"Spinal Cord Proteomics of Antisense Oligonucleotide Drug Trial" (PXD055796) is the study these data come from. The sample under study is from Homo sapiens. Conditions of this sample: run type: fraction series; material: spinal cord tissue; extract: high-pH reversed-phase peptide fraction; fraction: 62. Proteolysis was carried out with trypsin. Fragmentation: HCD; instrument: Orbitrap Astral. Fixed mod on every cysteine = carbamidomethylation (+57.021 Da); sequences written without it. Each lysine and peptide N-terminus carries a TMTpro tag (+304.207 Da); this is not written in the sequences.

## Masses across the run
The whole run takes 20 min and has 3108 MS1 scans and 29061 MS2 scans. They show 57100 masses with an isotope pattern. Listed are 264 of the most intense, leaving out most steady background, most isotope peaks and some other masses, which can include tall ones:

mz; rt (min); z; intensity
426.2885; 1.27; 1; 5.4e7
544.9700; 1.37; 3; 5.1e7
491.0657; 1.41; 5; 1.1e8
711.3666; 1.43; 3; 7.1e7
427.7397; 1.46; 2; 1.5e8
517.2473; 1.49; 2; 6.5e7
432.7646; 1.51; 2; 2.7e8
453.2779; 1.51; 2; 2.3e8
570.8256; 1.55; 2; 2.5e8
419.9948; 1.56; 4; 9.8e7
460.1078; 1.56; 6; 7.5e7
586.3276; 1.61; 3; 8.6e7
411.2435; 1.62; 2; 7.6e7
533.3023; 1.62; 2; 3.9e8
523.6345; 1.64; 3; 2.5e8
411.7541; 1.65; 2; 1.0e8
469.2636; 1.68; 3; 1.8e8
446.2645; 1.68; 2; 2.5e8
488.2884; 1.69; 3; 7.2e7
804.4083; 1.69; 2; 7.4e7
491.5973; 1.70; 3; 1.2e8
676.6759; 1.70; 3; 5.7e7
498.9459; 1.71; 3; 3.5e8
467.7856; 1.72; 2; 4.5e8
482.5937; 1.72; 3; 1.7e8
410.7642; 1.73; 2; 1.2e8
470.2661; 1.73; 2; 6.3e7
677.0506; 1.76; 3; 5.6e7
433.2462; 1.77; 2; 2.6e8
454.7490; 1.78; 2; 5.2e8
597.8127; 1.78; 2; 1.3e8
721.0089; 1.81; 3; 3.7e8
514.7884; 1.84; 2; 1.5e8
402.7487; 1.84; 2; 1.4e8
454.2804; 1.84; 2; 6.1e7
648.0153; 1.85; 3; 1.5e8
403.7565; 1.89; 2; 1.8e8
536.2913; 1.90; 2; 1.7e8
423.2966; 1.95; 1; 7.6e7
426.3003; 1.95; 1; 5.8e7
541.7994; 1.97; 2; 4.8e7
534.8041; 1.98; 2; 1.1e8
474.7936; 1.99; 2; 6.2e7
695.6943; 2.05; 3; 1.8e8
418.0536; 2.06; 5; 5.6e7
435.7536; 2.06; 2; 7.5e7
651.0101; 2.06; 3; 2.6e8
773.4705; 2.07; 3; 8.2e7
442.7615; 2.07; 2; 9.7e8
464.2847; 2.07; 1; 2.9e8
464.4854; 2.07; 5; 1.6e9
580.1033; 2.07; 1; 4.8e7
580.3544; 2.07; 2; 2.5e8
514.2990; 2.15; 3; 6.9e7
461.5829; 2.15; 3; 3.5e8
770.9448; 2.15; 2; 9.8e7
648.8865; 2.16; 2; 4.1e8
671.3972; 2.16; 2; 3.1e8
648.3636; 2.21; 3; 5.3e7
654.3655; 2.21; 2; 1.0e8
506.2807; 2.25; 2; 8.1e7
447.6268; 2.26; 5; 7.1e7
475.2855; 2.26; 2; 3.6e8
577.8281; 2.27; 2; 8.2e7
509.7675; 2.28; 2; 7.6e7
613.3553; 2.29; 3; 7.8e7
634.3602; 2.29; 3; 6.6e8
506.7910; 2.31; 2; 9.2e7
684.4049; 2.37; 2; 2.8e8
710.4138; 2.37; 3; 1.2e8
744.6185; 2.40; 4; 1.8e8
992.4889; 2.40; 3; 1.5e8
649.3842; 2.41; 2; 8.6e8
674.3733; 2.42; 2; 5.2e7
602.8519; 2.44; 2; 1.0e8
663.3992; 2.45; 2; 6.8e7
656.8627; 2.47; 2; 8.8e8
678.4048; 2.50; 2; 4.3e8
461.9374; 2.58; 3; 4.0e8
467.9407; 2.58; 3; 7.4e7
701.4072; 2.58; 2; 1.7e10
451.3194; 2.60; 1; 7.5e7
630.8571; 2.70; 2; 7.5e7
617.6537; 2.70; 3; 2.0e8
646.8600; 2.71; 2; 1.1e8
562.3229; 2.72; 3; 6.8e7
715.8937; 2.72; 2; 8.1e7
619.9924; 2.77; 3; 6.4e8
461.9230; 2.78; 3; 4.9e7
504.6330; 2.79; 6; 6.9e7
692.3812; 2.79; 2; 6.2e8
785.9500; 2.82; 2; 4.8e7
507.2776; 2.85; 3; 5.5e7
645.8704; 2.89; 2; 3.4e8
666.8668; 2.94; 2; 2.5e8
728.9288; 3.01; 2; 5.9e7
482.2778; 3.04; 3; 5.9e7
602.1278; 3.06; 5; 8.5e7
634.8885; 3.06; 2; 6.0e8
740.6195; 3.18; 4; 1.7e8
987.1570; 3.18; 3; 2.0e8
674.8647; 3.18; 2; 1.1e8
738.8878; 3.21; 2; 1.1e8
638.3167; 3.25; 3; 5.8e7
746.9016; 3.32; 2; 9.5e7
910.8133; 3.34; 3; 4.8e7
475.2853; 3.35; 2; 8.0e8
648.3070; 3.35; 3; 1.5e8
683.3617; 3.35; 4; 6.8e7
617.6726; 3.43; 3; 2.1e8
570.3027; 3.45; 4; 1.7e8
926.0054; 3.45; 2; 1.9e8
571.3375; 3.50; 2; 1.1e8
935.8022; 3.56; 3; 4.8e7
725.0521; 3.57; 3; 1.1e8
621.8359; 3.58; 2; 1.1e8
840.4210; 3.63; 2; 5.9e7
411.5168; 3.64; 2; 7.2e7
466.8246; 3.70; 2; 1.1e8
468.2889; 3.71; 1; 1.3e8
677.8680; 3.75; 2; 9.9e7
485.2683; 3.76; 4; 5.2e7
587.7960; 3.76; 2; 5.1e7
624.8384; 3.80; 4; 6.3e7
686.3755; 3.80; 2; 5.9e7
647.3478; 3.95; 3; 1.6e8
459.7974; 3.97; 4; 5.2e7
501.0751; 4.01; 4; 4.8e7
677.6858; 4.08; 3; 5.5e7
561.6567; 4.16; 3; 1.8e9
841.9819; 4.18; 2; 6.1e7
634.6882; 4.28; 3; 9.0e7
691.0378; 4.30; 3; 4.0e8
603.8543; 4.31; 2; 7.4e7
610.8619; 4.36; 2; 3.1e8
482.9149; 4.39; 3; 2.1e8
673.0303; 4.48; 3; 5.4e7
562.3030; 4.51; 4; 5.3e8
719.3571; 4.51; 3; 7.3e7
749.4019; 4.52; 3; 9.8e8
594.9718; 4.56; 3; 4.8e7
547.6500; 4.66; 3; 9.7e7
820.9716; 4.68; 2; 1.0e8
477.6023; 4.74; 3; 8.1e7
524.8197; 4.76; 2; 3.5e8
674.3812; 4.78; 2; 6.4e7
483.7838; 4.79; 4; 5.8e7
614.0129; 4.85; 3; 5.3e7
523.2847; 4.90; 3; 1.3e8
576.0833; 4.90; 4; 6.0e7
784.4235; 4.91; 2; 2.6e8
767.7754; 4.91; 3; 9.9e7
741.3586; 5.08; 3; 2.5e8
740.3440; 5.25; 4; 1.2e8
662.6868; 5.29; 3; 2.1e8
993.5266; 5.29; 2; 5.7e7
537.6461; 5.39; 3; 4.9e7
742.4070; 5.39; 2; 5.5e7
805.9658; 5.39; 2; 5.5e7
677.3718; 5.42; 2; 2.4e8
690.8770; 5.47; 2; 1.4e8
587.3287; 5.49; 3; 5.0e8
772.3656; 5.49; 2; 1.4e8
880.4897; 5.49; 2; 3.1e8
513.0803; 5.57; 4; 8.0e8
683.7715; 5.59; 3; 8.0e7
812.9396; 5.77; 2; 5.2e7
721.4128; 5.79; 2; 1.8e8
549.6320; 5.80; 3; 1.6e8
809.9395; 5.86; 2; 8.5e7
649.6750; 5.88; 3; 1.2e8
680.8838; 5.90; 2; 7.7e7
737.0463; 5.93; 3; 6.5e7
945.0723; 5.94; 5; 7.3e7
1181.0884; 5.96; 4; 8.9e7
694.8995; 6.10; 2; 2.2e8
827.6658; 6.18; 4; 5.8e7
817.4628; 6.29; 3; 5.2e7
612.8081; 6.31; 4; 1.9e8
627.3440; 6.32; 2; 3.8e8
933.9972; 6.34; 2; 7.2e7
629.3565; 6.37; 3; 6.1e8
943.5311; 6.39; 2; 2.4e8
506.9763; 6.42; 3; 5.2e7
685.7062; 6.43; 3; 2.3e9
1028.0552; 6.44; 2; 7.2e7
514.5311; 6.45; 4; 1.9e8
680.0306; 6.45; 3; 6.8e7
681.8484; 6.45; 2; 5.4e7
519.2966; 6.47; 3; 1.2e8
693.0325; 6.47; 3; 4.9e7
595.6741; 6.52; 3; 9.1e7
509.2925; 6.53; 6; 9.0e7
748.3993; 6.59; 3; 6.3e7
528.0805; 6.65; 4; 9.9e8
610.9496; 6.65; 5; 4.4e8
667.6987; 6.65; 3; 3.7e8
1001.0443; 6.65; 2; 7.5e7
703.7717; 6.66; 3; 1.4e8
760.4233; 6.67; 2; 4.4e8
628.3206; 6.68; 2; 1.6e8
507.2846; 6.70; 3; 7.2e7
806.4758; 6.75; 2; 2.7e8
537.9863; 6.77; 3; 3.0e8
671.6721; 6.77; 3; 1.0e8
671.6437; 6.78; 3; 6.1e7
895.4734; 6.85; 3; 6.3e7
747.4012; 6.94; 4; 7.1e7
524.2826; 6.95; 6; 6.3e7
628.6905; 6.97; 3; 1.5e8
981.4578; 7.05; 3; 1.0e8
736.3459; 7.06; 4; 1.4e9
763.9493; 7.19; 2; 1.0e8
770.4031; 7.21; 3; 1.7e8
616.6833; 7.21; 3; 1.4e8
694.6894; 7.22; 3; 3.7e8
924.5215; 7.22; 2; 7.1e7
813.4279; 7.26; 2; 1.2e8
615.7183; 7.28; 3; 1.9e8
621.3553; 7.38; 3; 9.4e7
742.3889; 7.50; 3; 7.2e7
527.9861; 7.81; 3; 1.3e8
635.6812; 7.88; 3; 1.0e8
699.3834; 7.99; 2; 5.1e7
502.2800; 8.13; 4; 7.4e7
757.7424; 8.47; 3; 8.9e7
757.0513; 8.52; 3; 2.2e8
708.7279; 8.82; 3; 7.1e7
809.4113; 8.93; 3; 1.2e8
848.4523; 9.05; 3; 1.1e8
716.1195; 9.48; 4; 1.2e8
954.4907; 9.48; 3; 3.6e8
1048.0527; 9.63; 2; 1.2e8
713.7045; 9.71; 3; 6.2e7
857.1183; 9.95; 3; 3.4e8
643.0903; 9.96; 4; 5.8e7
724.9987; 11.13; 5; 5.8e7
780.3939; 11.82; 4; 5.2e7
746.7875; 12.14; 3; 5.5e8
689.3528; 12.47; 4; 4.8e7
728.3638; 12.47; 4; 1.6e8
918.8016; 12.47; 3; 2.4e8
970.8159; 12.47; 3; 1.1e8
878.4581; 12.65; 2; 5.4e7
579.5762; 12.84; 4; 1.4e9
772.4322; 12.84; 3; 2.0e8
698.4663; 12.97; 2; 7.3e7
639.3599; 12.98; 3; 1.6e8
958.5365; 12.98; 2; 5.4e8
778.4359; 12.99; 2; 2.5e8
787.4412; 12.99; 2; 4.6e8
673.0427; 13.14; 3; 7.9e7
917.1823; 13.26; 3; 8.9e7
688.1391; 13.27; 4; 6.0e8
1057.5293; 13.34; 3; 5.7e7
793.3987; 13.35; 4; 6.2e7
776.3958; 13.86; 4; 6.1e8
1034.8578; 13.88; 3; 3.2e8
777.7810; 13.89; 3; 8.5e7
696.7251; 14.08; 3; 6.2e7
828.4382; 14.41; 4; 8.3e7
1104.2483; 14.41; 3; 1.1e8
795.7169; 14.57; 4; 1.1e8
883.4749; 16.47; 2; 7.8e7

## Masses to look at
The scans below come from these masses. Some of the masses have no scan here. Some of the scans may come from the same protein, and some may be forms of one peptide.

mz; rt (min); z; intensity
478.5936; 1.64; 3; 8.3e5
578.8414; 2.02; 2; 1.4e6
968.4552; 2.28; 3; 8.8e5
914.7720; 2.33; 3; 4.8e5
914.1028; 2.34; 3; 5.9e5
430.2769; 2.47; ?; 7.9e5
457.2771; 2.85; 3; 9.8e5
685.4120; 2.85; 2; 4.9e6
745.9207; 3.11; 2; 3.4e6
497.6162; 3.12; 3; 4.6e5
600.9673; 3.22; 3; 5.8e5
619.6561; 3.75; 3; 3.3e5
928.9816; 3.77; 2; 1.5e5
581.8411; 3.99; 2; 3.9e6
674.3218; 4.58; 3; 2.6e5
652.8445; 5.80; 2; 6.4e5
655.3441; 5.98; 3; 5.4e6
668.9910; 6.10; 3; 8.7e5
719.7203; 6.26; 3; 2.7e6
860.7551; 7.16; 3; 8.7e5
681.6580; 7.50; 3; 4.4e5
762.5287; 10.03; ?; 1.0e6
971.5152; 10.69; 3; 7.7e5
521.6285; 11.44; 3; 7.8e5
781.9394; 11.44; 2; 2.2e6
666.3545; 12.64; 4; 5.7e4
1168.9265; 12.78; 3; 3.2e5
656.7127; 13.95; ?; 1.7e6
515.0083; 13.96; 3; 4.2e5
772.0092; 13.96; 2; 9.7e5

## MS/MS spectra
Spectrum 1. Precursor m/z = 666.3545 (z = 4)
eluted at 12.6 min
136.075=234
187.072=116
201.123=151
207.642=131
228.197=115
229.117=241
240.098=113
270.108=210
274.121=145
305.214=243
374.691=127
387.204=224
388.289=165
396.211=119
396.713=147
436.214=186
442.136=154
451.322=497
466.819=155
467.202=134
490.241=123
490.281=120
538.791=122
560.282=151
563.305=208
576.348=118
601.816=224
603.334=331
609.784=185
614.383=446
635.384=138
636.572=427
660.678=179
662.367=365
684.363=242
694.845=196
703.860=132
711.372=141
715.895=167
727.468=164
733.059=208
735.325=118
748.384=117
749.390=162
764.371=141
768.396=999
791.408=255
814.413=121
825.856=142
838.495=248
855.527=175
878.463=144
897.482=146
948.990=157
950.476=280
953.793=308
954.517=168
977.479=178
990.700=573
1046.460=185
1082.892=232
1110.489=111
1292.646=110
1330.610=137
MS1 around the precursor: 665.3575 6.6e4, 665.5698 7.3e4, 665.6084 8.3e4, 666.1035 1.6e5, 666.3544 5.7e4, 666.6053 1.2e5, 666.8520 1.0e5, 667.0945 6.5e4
Best hit: EEVEGESLDLCLQQLYK via the M+1 peak (confident, 99%)
From: Protein phosphatase 1E (PPM1E, Q8WY54)
Interpreted peaks: {"y1": 451.322, "y2": 614.383, "y3": 727.468, "y4": 855.527, "b2": 563.305, "b3": 662.367, "b4": 791.408, "b6": 977.479, "y4-NH3": 838.495, "internal LCL": 387.204, "imm(Y)": 136.075, "tag ion": 305.214}

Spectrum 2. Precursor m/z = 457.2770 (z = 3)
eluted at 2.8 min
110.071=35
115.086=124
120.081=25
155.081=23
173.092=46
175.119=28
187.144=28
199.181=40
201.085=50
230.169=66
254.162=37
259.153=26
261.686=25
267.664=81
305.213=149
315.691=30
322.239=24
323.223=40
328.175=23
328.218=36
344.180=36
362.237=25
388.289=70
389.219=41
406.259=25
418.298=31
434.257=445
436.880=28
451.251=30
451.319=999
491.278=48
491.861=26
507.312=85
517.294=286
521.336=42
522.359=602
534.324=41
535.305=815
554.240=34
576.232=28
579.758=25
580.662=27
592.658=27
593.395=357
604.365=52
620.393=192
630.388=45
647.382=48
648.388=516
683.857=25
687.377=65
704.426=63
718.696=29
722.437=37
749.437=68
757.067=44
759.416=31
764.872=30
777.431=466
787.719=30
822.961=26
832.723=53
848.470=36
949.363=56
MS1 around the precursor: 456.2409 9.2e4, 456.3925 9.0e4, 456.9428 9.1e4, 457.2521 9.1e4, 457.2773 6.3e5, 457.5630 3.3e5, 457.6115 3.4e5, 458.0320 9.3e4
Best hit: ETIEAAK (confident, 99%)
From: Neurofilament light polypeptide (NEFL, P07196)
Interpreted peaks: {"y1": 451.319, "y2": 522.359, "y2^2+": 261.686, "y3": 593.395, "y4": 722.437, "b1": 434.257, "b2": 535.305, "b3": 648.388, "b4": 777.431, "b5": 848.470, "y4-H2O": 704.426, "b2-H2O": 517.294, "b4-H2O": 759.416, "a1": 406.259, "a2": 507.312, "a3": 620.393, "a4": 749.437, "internal EA-CO": 173.092, "internal EA": 201.085, "internal TIE": 344.180, "tag ion": 305.213}

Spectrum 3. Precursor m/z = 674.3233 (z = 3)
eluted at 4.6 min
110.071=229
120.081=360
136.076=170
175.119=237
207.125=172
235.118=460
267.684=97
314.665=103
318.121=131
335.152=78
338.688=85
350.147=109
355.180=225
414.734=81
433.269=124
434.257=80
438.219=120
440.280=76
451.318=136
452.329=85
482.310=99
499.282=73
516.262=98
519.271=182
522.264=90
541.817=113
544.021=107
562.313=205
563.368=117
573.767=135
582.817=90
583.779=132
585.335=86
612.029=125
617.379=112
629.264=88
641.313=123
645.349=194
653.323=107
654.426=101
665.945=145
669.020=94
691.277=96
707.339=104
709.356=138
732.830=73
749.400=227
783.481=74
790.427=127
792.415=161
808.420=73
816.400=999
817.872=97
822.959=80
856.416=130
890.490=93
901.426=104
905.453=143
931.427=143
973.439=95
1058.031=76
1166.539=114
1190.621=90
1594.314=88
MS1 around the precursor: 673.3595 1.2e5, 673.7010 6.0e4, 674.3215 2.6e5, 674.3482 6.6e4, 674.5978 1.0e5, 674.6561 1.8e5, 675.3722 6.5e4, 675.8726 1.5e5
Best hit: QEM(+15.99)FPHDPAEALCR (confident, 99%)
From: Protein phosphatase 1E (PPM1E, Q8WY54)
Interpreted peaks: {"y1": 175.119, "y2": 335.152, "y4": 519.271, "y7": 816.400, "y8": 931.427, "b1": 433.269, "b2": 562.313, "b3": 709.356, "b4": 856.416, "y2-NH3": 318.121, "b3-CH4SO": 645.349, "b4-CH4SO": 792.415, "internal PHD": 350.147, "imm(H)": 110.071, "imm(F)": 120.081}

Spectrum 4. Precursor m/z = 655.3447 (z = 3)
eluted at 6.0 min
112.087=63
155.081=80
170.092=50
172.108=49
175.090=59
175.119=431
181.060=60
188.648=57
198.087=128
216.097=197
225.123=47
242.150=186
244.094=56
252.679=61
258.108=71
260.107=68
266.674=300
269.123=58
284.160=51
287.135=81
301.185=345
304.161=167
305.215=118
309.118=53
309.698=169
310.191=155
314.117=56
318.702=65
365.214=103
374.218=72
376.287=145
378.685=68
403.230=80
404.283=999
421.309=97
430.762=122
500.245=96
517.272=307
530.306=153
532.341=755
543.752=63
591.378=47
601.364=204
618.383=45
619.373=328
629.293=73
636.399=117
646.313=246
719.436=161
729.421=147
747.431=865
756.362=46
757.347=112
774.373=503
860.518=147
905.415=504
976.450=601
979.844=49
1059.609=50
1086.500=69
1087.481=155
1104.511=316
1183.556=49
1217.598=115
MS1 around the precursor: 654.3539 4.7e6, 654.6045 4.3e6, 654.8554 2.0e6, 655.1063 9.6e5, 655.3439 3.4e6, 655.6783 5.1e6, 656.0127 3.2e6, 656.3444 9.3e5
Best hit: VQSQLQAMQENVER (confident, 99%)
From: Laminin subunit alpha-5 (LAMA5, O15230)
Interpreted peaks: {"y1": 175.119, "y2": 304.161, "y3": 403.230, "y4": 517.272, "y5": 646.313, "y6": 774.373, "y7": 905.415, "y8": 976.450, "y9": 1104.511, "y10": 1217.598, "b1": 404.283, "b2": 532.341, "b3": 619.373, "b4": 747.431, "b5": 860.518, "b7": 1059.609, "y2-NH3": 287.135, "y4-NH3": 500.245, "y5-NH3": 629.293, "y6-H2O": 756.362, "y6-NH3": 757.347, "y6-H2O^2+": 378.685, "y9-H2O": 1086.500, "y9-NH3": 1087.481, "y9-H2O^2+": 543.752, "b3-H2O": 601.364, "b4-H2O": 729.421, "a1": 376.287, "a3": 591.378, "a4": 719.436, "internal QS-H2O": 198.087, "internal QS": 216.097, "internal QL": 242.150, "internal EN": 244.094, "internal QE": 258.108, "internal MQ": 260.107, "imm(R-NH3)": 112.087, "tag ion": 305.215}

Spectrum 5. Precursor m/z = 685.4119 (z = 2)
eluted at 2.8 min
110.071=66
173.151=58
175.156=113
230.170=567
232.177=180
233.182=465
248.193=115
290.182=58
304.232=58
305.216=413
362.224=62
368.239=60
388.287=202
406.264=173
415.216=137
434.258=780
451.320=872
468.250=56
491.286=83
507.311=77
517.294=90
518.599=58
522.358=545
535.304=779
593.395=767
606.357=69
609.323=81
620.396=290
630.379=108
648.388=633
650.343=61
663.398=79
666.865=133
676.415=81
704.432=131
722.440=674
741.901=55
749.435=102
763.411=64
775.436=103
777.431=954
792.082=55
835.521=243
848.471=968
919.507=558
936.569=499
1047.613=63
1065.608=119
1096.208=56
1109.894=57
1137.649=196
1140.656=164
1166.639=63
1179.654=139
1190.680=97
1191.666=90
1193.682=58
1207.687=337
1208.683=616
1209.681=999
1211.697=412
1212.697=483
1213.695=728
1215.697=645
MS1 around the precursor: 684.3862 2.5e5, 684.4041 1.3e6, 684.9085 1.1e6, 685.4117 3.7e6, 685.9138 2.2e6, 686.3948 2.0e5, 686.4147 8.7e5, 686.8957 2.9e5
The same neutral mass as scan 2, at another charge and at about the same time. Shared peaks include that scan's b2, b3, b4, b5, y1, y2, y3 and y4.
Best hit: ETIEAAK (confident, 99%)
From: Neurofilament light polypeptide (NEFL, P07196)
Interpreted peaks: {"y1": 451.320, "y2": 522.358, "y3": 593.395, "y4": 722.440, "y5": 835.521, "y6": 936.569, "b1": 434.258, "b2": 535.304, "b3": 648.388, "b4": 777.431, "b5": 848.471, "b6": 919.507, "y4-H2O": 704.432, "b2-H2O": 517.294, "b3-H2O": 630.379, "a1": 406.264, "a2": 507.311, "a3": 620.396, "a4": 749.435, "prec-H2O^2+": 676.415, "internal TIEA": 415.216, "tag ion": 305.216}

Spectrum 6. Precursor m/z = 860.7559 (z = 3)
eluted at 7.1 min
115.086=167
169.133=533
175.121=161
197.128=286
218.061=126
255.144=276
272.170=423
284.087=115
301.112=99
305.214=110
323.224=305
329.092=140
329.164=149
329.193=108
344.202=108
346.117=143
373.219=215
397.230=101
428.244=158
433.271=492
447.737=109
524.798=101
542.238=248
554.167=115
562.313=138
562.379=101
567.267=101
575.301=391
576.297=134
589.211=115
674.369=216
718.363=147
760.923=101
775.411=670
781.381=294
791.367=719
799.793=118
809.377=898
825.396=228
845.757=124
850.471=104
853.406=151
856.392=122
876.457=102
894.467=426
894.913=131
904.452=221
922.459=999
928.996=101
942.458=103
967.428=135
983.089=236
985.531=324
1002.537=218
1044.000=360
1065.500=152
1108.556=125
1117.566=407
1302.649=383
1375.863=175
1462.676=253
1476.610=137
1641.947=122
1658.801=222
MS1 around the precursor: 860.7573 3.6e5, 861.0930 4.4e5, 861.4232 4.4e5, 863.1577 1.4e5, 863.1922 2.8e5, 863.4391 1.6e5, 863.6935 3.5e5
Best hit: QECSIPVCGQDQVTVAMTPR (confident, 99%)
From: Prothrombin (F2, P00734)
Interpreted peaks: {"y1": 175.121, "y2": 272.170, "y3": 373.219, "y5": 575.301, "y6": 674.369, "y7": 775.411, "y9": 1002.537, "y10": 1117.566, "y12": 1302.649, "y13": 1462.676, "y14^2+": 781.381, "y15": 1658.801, "b1": 433.271, "b2": 562.313, "b4": 809.377, "b5": 922.459, "y2-NH3": 255.144, "y19-H2O^2+": 1065.500, "b4-H2O": 791.367, "b5-H2O": 904.452, "a5": 894.467, "internal PV-CO": 169.133, "internal PV": 197.128, "internal CG": 218.061, "internal GQD": 301.112, "internal CGQ": 346.117, "internal PVCGQ": 542.238, "tag ion": 305.214}

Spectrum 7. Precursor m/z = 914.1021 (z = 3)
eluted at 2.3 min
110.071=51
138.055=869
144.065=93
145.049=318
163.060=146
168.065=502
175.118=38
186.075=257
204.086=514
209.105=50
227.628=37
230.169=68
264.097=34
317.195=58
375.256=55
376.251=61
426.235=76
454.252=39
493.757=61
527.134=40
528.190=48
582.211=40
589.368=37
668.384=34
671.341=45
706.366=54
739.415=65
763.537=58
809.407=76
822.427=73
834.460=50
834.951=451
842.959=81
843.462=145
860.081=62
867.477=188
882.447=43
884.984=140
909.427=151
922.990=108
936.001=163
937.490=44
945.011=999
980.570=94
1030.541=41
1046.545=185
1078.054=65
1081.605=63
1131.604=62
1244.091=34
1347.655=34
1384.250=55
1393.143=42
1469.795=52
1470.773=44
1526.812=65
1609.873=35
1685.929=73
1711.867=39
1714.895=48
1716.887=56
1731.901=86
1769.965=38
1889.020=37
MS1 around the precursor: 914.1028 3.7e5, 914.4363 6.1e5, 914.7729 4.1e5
Best hit: DN(+1054.37)ATLQATLHAAR (probable, 90%)
From: Laminin subunit alpha-5 (LAMA5, O15230)
Interpreted peaks: {"y1": 175.118, "y3": 317.195, "y4": 454.252, "y4^2+": 227.628, "y6": 668.384, "y7": 739.415, "y8": 867.477, "y9": 980.570, "y10": 1081.605, "b4": 706.366, "ox HexNAc fragment": 138.055, "ox HexNAc fragment": 144.065, "ox HexNAc-2H2O": 168.065, "ox HexNAc-H2O": 186.075, "ox HexNAc": 204.086, "ox Hex2HexNAc": 528.190, "Y0^2+": 843.462, "Y5^3+": 860.081, "Y1^2+": 945.011, "Y2^2+": 1046.545, "Y0": 1685.929, "Y1": 1889.020, "internal HA": 209.105, "imm(H)": 110.071}

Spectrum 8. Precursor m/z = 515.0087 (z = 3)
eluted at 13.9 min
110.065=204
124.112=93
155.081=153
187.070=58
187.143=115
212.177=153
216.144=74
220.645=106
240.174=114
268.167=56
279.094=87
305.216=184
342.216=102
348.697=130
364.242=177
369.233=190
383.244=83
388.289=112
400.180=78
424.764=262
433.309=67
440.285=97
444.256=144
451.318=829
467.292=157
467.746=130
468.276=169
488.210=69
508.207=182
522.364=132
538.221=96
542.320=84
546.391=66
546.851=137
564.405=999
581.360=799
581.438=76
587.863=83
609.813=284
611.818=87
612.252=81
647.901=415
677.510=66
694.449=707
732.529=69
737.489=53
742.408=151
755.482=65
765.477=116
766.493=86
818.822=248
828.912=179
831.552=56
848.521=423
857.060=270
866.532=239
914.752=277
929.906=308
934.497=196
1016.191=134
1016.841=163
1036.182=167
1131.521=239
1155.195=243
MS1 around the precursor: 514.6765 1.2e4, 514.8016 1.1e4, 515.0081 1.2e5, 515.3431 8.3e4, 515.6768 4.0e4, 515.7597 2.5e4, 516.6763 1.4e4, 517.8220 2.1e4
Best hit: YILATLLK (confident, 99%)
From: Aspartate--tRNA ligase, mitochondrial (DARS2, Q6PI48)
Interpreted peaks: {"y1": 451.318, "y2": 564.405, "b1": 468.276, "b2": 581.360, "b3": 694.449, "b4": 765.477, "b5": 866.532, "y1-H2O": 433.309, "y2-H2O": 546.391, "y5-H2O": 831.552, "b5-H2O": 848.521, "a1": 440.285, "a4": 737.489, "tag ion": 305.216}

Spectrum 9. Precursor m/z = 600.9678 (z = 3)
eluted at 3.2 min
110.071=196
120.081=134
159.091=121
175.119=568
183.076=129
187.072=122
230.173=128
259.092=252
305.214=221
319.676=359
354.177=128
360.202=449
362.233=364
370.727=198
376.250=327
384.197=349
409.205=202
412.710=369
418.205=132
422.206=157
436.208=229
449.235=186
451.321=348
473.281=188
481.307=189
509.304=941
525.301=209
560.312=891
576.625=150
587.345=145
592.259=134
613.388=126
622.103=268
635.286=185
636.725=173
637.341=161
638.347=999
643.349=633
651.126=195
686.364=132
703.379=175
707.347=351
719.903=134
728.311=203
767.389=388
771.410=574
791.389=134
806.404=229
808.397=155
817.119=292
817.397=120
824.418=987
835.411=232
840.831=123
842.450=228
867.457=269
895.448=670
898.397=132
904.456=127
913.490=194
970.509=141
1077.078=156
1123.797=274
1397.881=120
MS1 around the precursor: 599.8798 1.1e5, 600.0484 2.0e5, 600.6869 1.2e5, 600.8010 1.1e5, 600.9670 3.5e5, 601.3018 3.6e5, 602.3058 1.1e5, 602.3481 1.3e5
Best hit: GFEEGAAQM(+15.99)SLGQR (confident, 99%)
From: Peptidyl-prolyl cis-trans isomerase FKBP1B (FKBP1B, P68106)
Interpreted peaks: {"y1": 175.119, "y3": 360.202, "y4": 473.281, "y5": 560.312, "y6": 707.347, "y6^2+": 354.177, "y7": 835.411, "y7^2+": 418.205, "b1": 362.233, "b2": 509.304, "b3": 638.347, "b4": 767.389, "b5": 824.418, "b6": 895.448, "y6-CH4SO": 643.349, "y7-CH4SO": 771.410, "y7-H2O": 817.397, "y7-H2O^2+": 409.205, "y8-CH4SO": 842.450, "y9-CH4SO": 913.490, "y10-CH4SO": 970.509, "b5-H2O": 806.404, "a2": 481.307, "a6": 867.457, "internal EG": 187.072, "internal EE": 259.092, "imm(F)": 120.081, "tag ion": 305.214}

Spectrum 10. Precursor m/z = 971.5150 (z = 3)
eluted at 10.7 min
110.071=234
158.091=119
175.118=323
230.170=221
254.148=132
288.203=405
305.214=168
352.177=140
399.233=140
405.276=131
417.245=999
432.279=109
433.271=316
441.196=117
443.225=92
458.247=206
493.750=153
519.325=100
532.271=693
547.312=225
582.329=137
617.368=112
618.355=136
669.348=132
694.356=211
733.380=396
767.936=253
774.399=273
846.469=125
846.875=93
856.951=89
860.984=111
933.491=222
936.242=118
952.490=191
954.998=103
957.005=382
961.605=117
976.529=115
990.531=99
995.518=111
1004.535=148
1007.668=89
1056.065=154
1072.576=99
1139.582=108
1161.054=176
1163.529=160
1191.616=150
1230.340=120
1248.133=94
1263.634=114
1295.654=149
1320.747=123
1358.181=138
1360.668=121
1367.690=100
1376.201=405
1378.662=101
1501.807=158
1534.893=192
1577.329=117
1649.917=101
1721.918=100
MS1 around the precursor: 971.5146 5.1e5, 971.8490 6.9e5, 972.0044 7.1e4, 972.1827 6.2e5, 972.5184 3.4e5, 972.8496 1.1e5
Best hit: QNADISAMQDTINKLEN(+0.98)ELR (confident, 99%)
From: Neurofilament light polypeptide (NEFL, P07196)
Interpreted peaks: {"y1": 175.118, "y2": 288.203, "y3": 417.245, "y4": 532.271, "y6": 774.399, "y8": 1320.747, "y10": 1534.893, "y10^2+": 767.936, "y11": 1649.917, "y13^2+": 954.998, "y14^2+": 990.531, "b1": 433.271, "b2": 547.312, "b3": 618.355, "b4": 733.380, "b5": 846.469, "b6": 933.491, "b7": 1004.535, "b9": 1263.634, "b10": 1378.662, "y1-NH3": 158.091, "y3-H2O": 399.233, "y17-NH3^2+": 1139.582, "b10-H2O": 1360.668, "a1": 405.276, "a2": 519.325, "tag ion": 305.214}

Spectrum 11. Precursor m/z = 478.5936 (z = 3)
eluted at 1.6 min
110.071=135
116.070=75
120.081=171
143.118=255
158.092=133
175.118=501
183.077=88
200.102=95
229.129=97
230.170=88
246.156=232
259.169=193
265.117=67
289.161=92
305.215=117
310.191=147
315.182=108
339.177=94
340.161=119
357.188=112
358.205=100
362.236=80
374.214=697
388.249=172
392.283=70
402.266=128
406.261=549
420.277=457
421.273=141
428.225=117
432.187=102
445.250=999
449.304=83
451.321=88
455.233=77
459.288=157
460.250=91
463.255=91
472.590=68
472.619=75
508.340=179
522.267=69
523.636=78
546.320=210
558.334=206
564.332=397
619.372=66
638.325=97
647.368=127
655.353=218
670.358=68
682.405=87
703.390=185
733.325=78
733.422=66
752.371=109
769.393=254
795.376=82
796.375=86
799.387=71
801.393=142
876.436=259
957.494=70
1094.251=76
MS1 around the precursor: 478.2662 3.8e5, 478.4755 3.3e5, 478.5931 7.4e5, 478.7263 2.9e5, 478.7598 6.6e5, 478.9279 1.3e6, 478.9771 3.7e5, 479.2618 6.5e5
Best hit: TASTNN(-17.03)IAQAR (likely, 70%)
From: Guanine nucleotide-binding protein G(I)/G(S)/G(O) subunit gamma-12 (GNG12, Q9UBI6), if the peptide is right
Interpreted peaks: {"y1": 175.118, "y2": 246.156, "y3": 374.214, "y4": 445.250, "y5": 558.334, "y6": 655.353, "y7": 769.393, "b1": 406.261, "b3": 564.332, "b6": 876.436, "y1-NH3": 158.092, "y2-NH3": 229.129, "y3-NH3": 357.188, "y4-NH3": 428.225, "y6-NH3": 638.325, "y7-NH3": 752.371, "b2-H2O": 459.288, "b3-H2O": 546.320, "b4-H2O": 647.368, "a2": 449.304, "prec-H2O^3+": 472.590, "internal AQ": 200.102, "tag ion": 305.215}

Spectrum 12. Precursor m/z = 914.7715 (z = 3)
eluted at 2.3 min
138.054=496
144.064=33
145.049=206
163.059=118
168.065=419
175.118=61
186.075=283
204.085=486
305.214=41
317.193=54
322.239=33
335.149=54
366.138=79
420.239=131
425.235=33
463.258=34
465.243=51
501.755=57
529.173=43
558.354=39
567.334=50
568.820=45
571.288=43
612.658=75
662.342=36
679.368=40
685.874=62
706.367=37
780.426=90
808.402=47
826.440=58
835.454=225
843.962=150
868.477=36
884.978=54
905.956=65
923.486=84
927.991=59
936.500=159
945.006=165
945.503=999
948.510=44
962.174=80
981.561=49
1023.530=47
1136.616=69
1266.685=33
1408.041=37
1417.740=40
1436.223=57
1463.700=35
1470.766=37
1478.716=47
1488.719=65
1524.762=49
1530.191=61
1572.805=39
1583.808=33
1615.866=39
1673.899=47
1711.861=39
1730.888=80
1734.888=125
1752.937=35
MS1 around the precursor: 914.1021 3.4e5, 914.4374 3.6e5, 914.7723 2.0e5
Best hit: none found

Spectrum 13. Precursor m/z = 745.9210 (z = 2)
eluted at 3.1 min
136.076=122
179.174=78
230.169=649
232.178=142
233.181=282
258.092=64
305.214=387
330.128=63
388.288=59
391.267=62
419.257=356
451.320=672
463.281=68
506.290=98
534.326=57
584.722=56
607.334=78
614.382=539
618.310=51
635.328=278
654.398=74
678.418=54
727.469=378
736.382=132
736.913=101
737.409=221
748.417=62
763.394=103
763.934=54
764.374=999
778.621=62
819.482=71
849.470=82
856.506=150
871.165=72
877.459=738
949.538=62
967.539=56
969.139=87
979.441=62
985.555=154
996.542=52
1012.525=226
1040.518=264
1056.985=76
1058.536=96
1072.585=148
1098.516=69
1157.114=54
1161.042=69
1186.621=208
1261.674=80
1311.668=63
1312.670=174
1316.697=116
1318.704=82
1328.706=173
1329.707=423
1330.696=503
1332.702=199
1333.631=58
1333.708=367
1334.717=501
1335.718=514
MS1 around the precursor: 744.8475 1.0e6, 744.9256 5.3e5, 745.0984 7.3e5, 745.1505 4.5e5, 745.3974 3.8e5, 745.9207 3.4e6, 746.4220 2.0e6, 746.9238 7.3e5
Best hit: NSEELYK (confident, 99%)
From: Receptor-type tyrosine-protein phosphatase delta (PTPRD, P23468)
Interpreted peaks: {"y1": 451.320, "y2": 614.382, "y3": 727.469, "y4": 856.506, "y5": 985.555, "y6": 1072.585, "b1": 419.257, "b2": 506.290, "b3": 635.328, "b4": 764.374, "b5": 877.459, "b6": 1040.518, "y5-H2O": 967.539, "b3-NH3": 618.310, "a3": 607.334, "a4": 736.382, "a6": 1012.525, "prec-H2O^2+": 736.913, "prec-NH3^2+": 737.409, "imm(Y)": 136.076, "tag ion": 305.214}

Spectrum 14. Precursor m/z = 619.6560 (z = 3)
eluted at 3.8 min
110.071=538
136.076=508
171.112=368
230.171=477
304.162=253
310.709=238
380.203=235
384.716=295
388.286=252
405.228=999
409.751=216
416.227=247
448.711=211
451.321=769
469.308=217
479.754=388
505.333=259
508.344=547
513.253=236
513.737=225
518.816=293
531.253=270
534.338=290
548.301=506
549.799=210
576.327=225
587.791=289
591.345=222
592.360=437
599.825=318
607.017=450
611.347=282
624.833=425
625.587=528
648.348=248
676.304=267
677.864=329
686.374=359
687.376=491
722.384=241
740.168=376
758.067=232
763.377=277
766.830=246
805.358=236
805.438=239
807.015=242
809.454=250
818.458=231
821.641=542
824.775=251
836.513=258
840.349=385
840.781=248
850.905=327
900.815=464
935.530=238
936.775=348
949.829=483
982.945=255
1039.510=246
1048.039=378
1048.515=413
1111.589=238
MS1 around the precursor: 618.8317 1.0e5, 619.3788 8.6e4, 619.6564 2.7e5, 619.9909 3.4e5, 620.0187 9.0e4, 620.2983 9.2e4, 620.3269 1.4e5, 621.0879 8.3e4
Best hit: LSSPEDDPTCK (confident, 99%)
From: Dipeptidyl peptidase 8 (DPP8, Q6V1X1)
Interpreted peaks: {"y1": 451.321, "y2": 611.347, "y4": 809.454, "y4^2+": 405.228, "y6": 1039.510, "b2": 505.333, "b3": 592.360, "b5": 818.458, "b7": 1048.515}

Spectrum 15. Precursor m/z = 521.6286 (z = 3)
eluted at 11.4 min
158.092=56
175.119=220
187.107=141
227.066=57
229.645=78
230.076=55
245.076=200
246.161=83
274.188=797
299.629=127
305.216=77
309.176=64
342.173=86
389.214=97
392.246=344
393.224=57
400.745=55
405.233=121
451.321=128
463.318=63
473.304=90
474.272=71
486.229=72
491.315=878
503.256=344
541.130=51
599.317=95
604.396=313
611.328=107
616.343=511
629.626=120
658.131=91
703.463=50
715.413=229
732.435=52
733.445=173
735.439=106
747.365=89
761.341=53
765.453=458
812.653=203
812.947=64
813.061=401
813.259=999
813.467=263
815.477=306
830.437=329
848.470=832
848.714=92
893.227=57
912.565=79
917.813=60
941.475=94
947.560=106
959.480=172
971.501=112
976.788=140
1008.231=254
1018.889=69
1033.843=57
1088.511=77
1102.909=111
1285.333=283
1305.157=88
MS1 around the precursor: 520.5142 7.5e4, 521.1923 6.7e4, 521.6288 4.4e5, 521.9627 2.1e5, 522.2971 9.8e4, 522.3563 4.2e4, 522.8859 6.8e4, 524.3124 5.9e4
Best hit: SVIEDVINDVR (confident, 99%)
From: Transcription initiation factor IIA subunit 1 (GTF2A1, P52655)
Interpreted peaks: {"y1": 175.119, "y2": 274.188, "y3": 389.214, "y4": 503.256, "y5": 616.343, "y6": 715.413, "y7": 830.437, "y8": 959.480, "b1": 392.246, "b2": 491.315, "b3": 604.396, "b4": 733.445, "b5": 848.470, "y1-NH3": 158.092, "y4-NH3": 486.229, "y5-NH3": 599.317, "y8-H2O": 941.475, "b2-H2O": 473.304, "a2": 463.318, "internal ED-H2O": 227.066, "internal ND": 230.076, "internal ED": 245.076, "tag ion": 305.216}

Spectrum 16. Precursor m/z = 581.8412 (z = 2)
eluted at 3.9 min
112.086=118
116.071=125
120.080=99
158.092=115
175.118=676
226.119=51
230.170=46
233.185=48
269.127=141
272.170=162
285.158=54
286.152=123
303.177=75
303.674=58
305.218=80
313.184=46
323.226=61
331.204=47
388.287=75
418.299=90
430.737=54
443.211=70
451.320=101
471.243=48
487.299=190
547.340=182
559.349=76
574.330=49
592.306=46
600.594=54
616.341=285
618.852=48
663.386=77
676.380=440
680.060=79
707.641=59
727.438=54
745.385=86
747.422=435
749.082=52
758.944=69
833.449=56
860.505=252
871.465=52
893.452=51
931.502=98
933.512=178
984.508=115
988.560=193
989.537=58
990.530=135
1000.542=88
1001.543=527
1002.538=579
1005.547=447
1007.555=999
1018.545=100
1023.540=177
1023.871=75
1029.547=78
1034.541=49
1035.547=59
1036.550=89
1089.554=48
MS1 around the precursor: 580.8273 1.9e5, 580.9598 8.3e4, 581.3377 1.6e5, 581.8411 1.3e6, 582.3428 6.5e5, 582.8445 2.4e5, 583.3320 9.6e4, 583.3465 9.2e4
Best hit: LEEALQR (confident, 98%)
From: Laminin subunit alpha-5 (LAMA5, O15230) (or a close relative)
Interpreted peaks: {"y1": 175.118, "y2": 303.177, "y4": 487.299, "y5": 616.341, "y6": 745.385, "b1": 418.299, "b2": 547.340, "b3": 676.380, "b4": 747.422, "b5": 860.505, "b6": 988.560, "y1-NH3": 158.092, "y2-NH3": 286.152, "internal ALQ": 313.184, "internal EEAL": 443.211, "imm(R-NH3)": 112.086}

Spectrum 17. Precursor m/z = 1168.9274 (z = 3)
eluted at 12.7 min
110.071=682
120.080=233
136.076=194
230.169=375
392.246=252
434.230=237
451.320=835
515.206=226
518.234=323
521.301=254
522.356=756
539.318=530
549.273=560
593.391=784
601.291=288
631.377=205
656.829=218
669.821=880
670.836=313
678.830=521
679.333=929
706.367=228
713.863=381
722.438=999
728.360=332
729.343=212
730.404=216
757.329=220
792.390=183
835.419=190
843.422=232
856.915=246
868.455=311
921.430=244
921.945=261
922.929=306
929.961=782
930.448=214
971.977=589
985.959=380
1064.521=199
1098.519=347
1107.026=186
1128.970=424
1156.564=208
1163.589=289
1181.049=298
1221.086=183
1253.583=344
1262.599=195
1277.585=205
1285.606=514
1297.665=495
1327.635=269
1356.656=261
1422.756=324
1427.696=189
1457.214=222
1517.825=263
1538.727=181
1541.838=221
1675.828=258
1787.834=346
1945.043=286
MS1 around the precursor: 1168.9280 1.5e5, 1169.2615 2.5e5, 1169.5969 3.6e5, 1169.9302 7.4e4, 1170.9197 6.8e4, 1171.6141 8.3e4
Best hit: SFPS(-18.01)YYTSHVQEEQIEVEETIEAAK (unlikely, 30%); SFPSYYT(-18.01)SHVQEEQIEVEETIEAAK (unlikely, 30%); SFPSYYTS(-18.01)HVQEEQIEVEETIEAAK (unlikely, 25%)
From: Neurofilament light polypeptide (NEFL, P07196)
Interpreted peaks (top candidate): {"y1": 451.320, "y2": 522.356, "y3": 593.391, "y4": 722.438, "y10": 1422.756, "b1": 392.246, "b2": 539.318, "b5": 868.455, "b9": 1356.656, "b9^2+": 678.830, "b10^2+": 728.360, "b11^2+": 792.390, "b12^2+": 856.915, "b13^2+": 921.430, "y11-H2O": 1517.825, "b2-H2O": 521.301, "b9-H2O^2+": 669.821, "internal QEEQ": 515.206, "imm(H)": 110.071, "imm(F)": 120.080, "imm(Y)": 136.076}

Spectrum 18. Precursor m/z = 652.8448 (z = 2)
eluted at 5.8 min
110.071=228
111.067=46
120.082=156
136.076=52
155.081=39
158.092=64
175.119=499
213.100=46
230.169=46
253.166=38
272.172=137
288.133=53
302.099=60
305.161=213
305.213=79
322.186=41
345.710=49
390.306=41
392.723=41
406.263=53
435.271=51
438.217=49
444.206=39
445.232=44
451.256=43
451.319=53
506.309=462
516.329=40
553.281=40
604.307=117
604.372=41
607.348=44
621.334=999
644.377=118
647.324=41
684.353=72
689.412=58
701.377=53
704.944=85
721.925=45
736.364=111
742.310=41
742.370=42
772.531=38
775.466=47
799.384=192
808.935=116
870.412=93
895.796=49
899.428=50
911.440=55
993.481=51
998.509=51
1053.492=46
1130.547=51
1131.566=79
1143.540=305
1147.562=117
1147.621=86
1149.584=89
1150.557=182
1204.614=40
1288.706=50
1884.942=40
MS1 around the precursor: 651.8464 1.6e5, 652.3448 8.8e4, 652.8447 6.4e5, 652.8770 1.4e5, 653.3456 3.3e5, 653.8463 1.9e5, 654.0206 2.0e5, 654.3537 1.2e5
Best hit: TYN(+0.98)DALFR (confident, 99%)
From: Claudin domain-containing protein 1 (CLDND1, Q9NY35)
Interpreted peaks: {"y1": 175.119, "y2": 322.186, "y3": 435.271, "y4": 506.309, "y5": 621.334, "y6": 736.364, "y7": 899.428, "b1": 406.263, "b3": 684.353, "b4": 799.384, "b5": 870.412, "y1-NH3": 158.092, "y2-NH3": 305.161, "y5-NH3": 604.307, "internal N(+0.98)DA": 302.099, "imm(F)": 120.082, "imm(Y)": 136.076, "tag ion": 305.213}

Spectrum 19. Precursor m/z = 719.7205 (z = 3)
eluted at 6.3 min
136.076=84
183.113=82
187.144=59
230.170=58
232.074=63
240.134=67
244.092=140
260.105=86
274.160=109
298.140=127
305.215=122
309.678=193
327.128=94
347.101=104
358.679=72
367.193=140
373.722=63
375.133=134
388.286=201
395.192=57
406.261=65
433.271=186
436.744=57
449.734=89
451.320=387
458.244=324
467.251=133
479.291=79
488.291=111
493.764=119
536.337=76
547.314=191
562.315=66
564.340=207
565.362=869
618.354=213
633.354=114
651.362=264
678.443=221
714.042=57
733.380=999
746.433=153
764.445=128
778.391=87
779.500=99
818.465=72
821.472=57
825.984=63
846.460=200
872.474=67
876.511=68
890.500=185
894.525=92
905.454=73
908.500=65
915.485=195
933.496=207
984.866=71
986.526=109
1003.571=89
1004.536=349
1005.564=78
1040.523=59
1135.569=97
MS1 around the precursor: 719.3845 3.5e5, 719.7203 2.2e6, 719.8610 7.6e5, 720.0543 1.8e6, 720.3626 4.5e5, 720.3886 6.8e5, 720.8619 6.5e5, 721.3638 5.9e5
Against scan 10, the neutral mass is about 755.38 Da lighter. Shared peaks include that scan's b1, b2, b3, b4, b5, b6 and b7. Shifted by that mass: that scan's y8 to 565.362 (y2 here), y10 to 779.500 (y4 here), y11 to 894.525 (y5 here).
Best hit: QNADISAMQDTINK (confident, 99%)
From: Neurofilament light polypeptide (NEFL, P07196)
Interpreted peaks: {"y1": 451.320, "y2": 565.362, "y3": 678.443, "y4": 779.500, "y5": 894.525, "b1": 433.271, "b2": 547.314, "b3": 618.354, "b4": 733.380, "b5": 846.460, "b6": 933.496, "b7": 1004.536, "b8": 1135.569, "y5-H2O": 876.511, "y6-NH3": 1005.564, "b6-H2O": 915.485, "b7-H2O": 986.526, "a5": 818.465, "prec-NH3^3+": 714.042, "internal QD": 244.092, "internal MQ": 260.105, "internal MQD": 375.133, "tag ion": 305.215}

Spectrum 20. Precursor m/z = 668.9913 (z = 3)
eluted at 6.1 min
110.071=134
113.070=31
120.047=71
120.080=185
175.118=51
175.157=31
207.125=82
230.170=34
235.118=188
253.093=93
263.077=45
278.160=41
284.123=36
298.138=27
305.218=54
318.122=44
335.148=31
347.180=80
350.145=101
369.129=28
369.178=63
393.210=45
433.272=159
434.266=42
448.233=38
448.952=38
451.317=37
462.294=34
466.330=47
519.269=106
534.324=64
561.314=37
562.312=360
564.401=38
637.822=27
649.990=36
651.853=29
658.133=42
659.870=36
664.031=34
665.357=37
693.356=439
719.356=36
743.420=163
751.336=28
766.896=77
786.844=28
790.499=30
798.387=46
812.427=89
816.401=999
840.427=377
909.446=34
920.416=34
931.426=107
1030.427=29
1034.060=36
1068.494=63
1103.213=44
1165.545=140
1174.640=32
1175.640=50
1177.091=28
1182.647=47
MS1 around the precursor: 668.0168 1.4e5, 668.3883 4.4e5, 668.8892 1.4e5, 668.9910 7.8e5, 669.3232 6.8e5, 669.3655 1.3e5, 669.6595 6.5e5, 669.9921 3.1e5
Compared with scan 3, the neutral mass is about 16.00 Da lighter. Shared peaks include that scan's b1, b2, y1, y2, y4, y7 and y8. Shifted by that mass: scan 3's b3 to 693.356, b4 to 840.427.
Best hit: QEMFPHDPAEALCR (confident, 99%)
From: Protein phosphatase 1E (PPM1E, Q8WY54)
Interpreted peaks: {"y1": 175.118, "y2": 335.148, "y3": 448.233, "y4": 519.269, "y6": 719.356, "y7": 816.401, "y8": 931.426, "y9": 1068.494, "y10": 1165.545, "y13^2+": 786.844, "b1": 433.272, "b2": 562.312, "b3": 693.356, "b4": 840.427, "y2-NH3": 318.122, "y7-H2O": 798.387, "a2": 534.324, "a3": 665.357, "a4": 812.427, "internal PH-CO": 207.125, "internal PH": 235.118, "internal HD": 253.093, "internal DPA": 284.123, "internal PAE": 298.138, "internal PHD": 350.145, "internal PAEA": 369.178, "imm(H)": 110.071, "imm(F)": 120.080}

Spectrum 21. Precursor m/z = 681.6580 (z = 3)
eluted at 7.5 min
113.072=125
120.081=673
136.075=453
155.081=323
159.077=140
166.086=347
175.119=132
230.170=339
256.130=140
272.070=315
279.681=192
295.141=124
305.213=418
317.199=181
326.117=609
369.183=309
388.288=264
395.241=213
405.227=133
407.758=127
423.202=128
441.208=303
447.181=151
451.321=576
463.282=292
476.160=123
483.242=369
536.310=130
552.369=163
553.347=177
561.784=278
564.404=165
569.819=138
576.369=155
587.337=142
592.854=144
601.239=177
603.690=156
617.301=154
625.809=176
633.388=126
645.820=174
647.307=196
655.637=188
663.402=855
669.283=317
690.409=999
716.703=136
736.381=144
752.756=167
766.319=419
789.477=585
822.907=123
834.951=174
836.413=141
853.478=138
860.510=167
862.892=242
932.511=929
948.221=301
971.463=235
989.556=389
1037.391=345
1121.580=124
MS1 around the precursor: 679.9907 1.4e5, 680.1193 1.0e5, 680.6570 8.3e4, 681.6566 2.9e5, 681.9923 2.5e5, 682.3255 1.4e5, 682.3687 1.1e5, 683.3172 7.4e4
Best hit: GTLGGVAECQPGTGQCF (confident, 99%)
From: Laminin subunit alpha-5 (LAMA5, O15230)
Interpreted peaks: {"y1": 166.086, "y2": 326.117, "y7": 766.319, "b2": 463.282, "b3": 576.369, "b4": 633.388, "b5": 690.409, "b6": 789.477, "b7": 860.510, "b8": 989.556, "y9-NH3": 1037.391, "internal PGT": 256.130, "internal PGTGQ": 441.208, "internal PGTGQC": 601.239, "imm(F)": 120.081, "tag ion": 305.213}

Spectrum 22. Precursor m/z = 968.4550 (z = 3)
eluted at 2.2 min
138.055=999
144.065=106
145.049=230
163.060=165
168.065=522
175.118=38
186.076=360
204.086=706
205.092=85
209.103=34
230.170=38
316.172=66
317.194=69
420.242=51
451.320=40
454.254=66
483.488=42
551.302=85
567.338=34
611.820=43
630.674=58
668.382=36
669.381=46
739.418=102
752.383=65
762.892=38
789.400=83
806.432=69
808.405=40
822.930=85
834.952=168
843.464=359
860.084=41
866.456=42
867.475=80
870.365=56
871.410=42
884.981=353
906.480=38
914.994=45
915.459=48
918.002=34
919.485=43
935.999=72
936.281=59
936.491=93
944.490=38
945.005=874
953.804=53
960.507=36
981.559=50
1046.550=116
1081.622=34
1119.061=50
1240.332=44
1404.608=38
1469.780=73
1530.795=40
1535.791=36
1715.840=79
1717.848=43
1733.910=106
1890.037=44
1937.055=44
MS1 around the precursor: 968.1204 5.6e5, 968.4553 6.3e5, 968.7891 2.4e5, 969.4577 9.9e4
Best hit: DN(+1216.42)ATLQATLHAAR via the M+1 peak (probable, 90%)
From: Laminin subunit alpha-5 (LAMA5, O15230)
Interpreted peaks: {"y1": 175.118, "y3": 317.194, "y4": 454.254, "y5": 567.338, "y6": 668.382, "y7": 739.418, "y8": 867.475, "y10": 1081.622, "b1": 420.242, "ox HexNAc fragment": 138.055, "ox HexNAc fragment": 144.065, "ox HexNAc-2H2O": 168.065, "ox HexNAc-H2O": 186.076, "ox HexNAc": 204.086, "Y0^2+": 843.464, "Y5^3+": 860.084, "Y1^2+": 945.005, "Y2^2+": 1046.550, "internal HA": 209.103, "y6 isotope": 669.381}

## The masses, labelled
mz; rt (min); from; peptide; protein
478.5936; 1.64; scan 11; TASTNN(-17.03)IAQAR (uncertain); GNG12, if the peptide is right
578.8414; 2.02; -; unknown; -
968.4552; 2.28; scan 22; DN(+1216.42)ATLQATLHAAR via the M+1 peak; LAMA5
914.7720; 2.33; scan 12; unknown; -
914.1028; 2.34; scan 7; DN(+1054.37)ATLQATLHAAR; LAMA5
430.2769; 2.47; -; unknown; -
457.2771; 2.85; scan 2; ETIEAAK; NEFL
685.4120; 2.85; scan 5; ETIEAAK; NEFL
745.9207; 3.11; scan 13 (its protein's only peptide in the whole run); NSEELYK; PTPRD (rests on one peptide)
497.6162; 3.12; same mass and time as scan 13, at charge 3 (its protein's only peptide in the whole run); NSEELYK; PTPRD (rests on one peptide)
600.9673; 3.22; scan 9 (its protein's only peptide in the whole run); GFEEGAAQM(+15.99)SLGQR; FKBP1B (rests on one peptide)
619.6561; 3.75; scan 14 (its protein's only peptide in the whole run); LSSPEDDPTCK; DPP8 (rests on one peptide)
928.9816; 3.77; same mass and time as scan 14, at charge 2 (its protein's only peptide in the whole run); LSSPEDDPTCK; DPP8 (rests on one peptide)
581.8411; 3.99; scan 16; LEEALQR; LAMA5 (or a close relative)
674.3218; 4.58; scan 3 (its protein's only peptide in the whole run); QEM(+15.99)FPHDPAEALCR; PPM1E (rests on one peptide)
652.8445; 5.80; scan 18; TYN(+0.98)DALFR; CLDND1
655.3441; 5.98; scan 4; VQSQLQAMQENVER; LAMA5
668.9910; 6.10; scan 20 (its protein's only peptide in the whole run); QEMFPHDPAEALCR; PPM1E (rests on one peptide)
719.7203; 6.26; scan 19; QNADISAMQDTINK; NEFL
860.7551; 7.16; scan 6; QECSIPVCGQDQVTVAMTPR; F2
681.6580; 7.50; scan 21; GTLGGVAECQPGTGQCF; LAMA5
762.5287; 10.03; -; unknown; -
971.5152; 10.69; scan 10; QNADISAMQDTINKLEN(+0.98)ELR; NEFL
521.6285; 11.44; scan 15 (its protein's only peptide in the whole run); SVIEDVINDVR; GTF2A1 (rests on one peptide)
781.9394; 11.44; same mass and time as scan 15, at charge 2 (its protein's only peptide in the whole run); SVIEDVINDVR; GTF2A1 (rests on one peptide)
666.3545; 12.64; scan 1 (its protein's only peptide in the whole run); EEVEGESLDLCLQQLYK via the M+1 peak; PPM1E (rests on one peptide)
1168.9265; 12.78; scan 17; SFPS(-18.01)YYTSHVQEEQIEVEETIEAAK (site uncertain); NEFL
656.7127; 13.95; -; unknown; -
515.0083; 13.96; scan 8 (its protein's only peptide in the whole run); YILATLLK; DARS2 (rests on one peptide)
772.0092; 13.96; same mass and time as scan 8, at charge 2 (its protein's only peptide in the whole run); YILATLLK; DARS2 (rests on one peptide)

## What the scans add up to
- Scans 1, 3 and 20: 2 peptides of Protein phosphatase 1E (PPM1E, Q8WY54). These scans cover residues 138-154 and 295-308 of its 755 residues.
- Scans 2, 5, 10, 17 and 19: 4 peptides of Neurofilament light polypeptide (NEFL, P07196). These scans cover residues 340-359 and 438-462 of its 543 residues.
- Scans 4, 7, 16, 21 and 22: 4 peptides of Laminin subunit alpha-5 (LAMA5, O15230). These scans cover residues 782-798, 2409-2415, 2422-2434 and 2646-2659 of its 3695 residues. 1 of the peptides could also come from a close relative.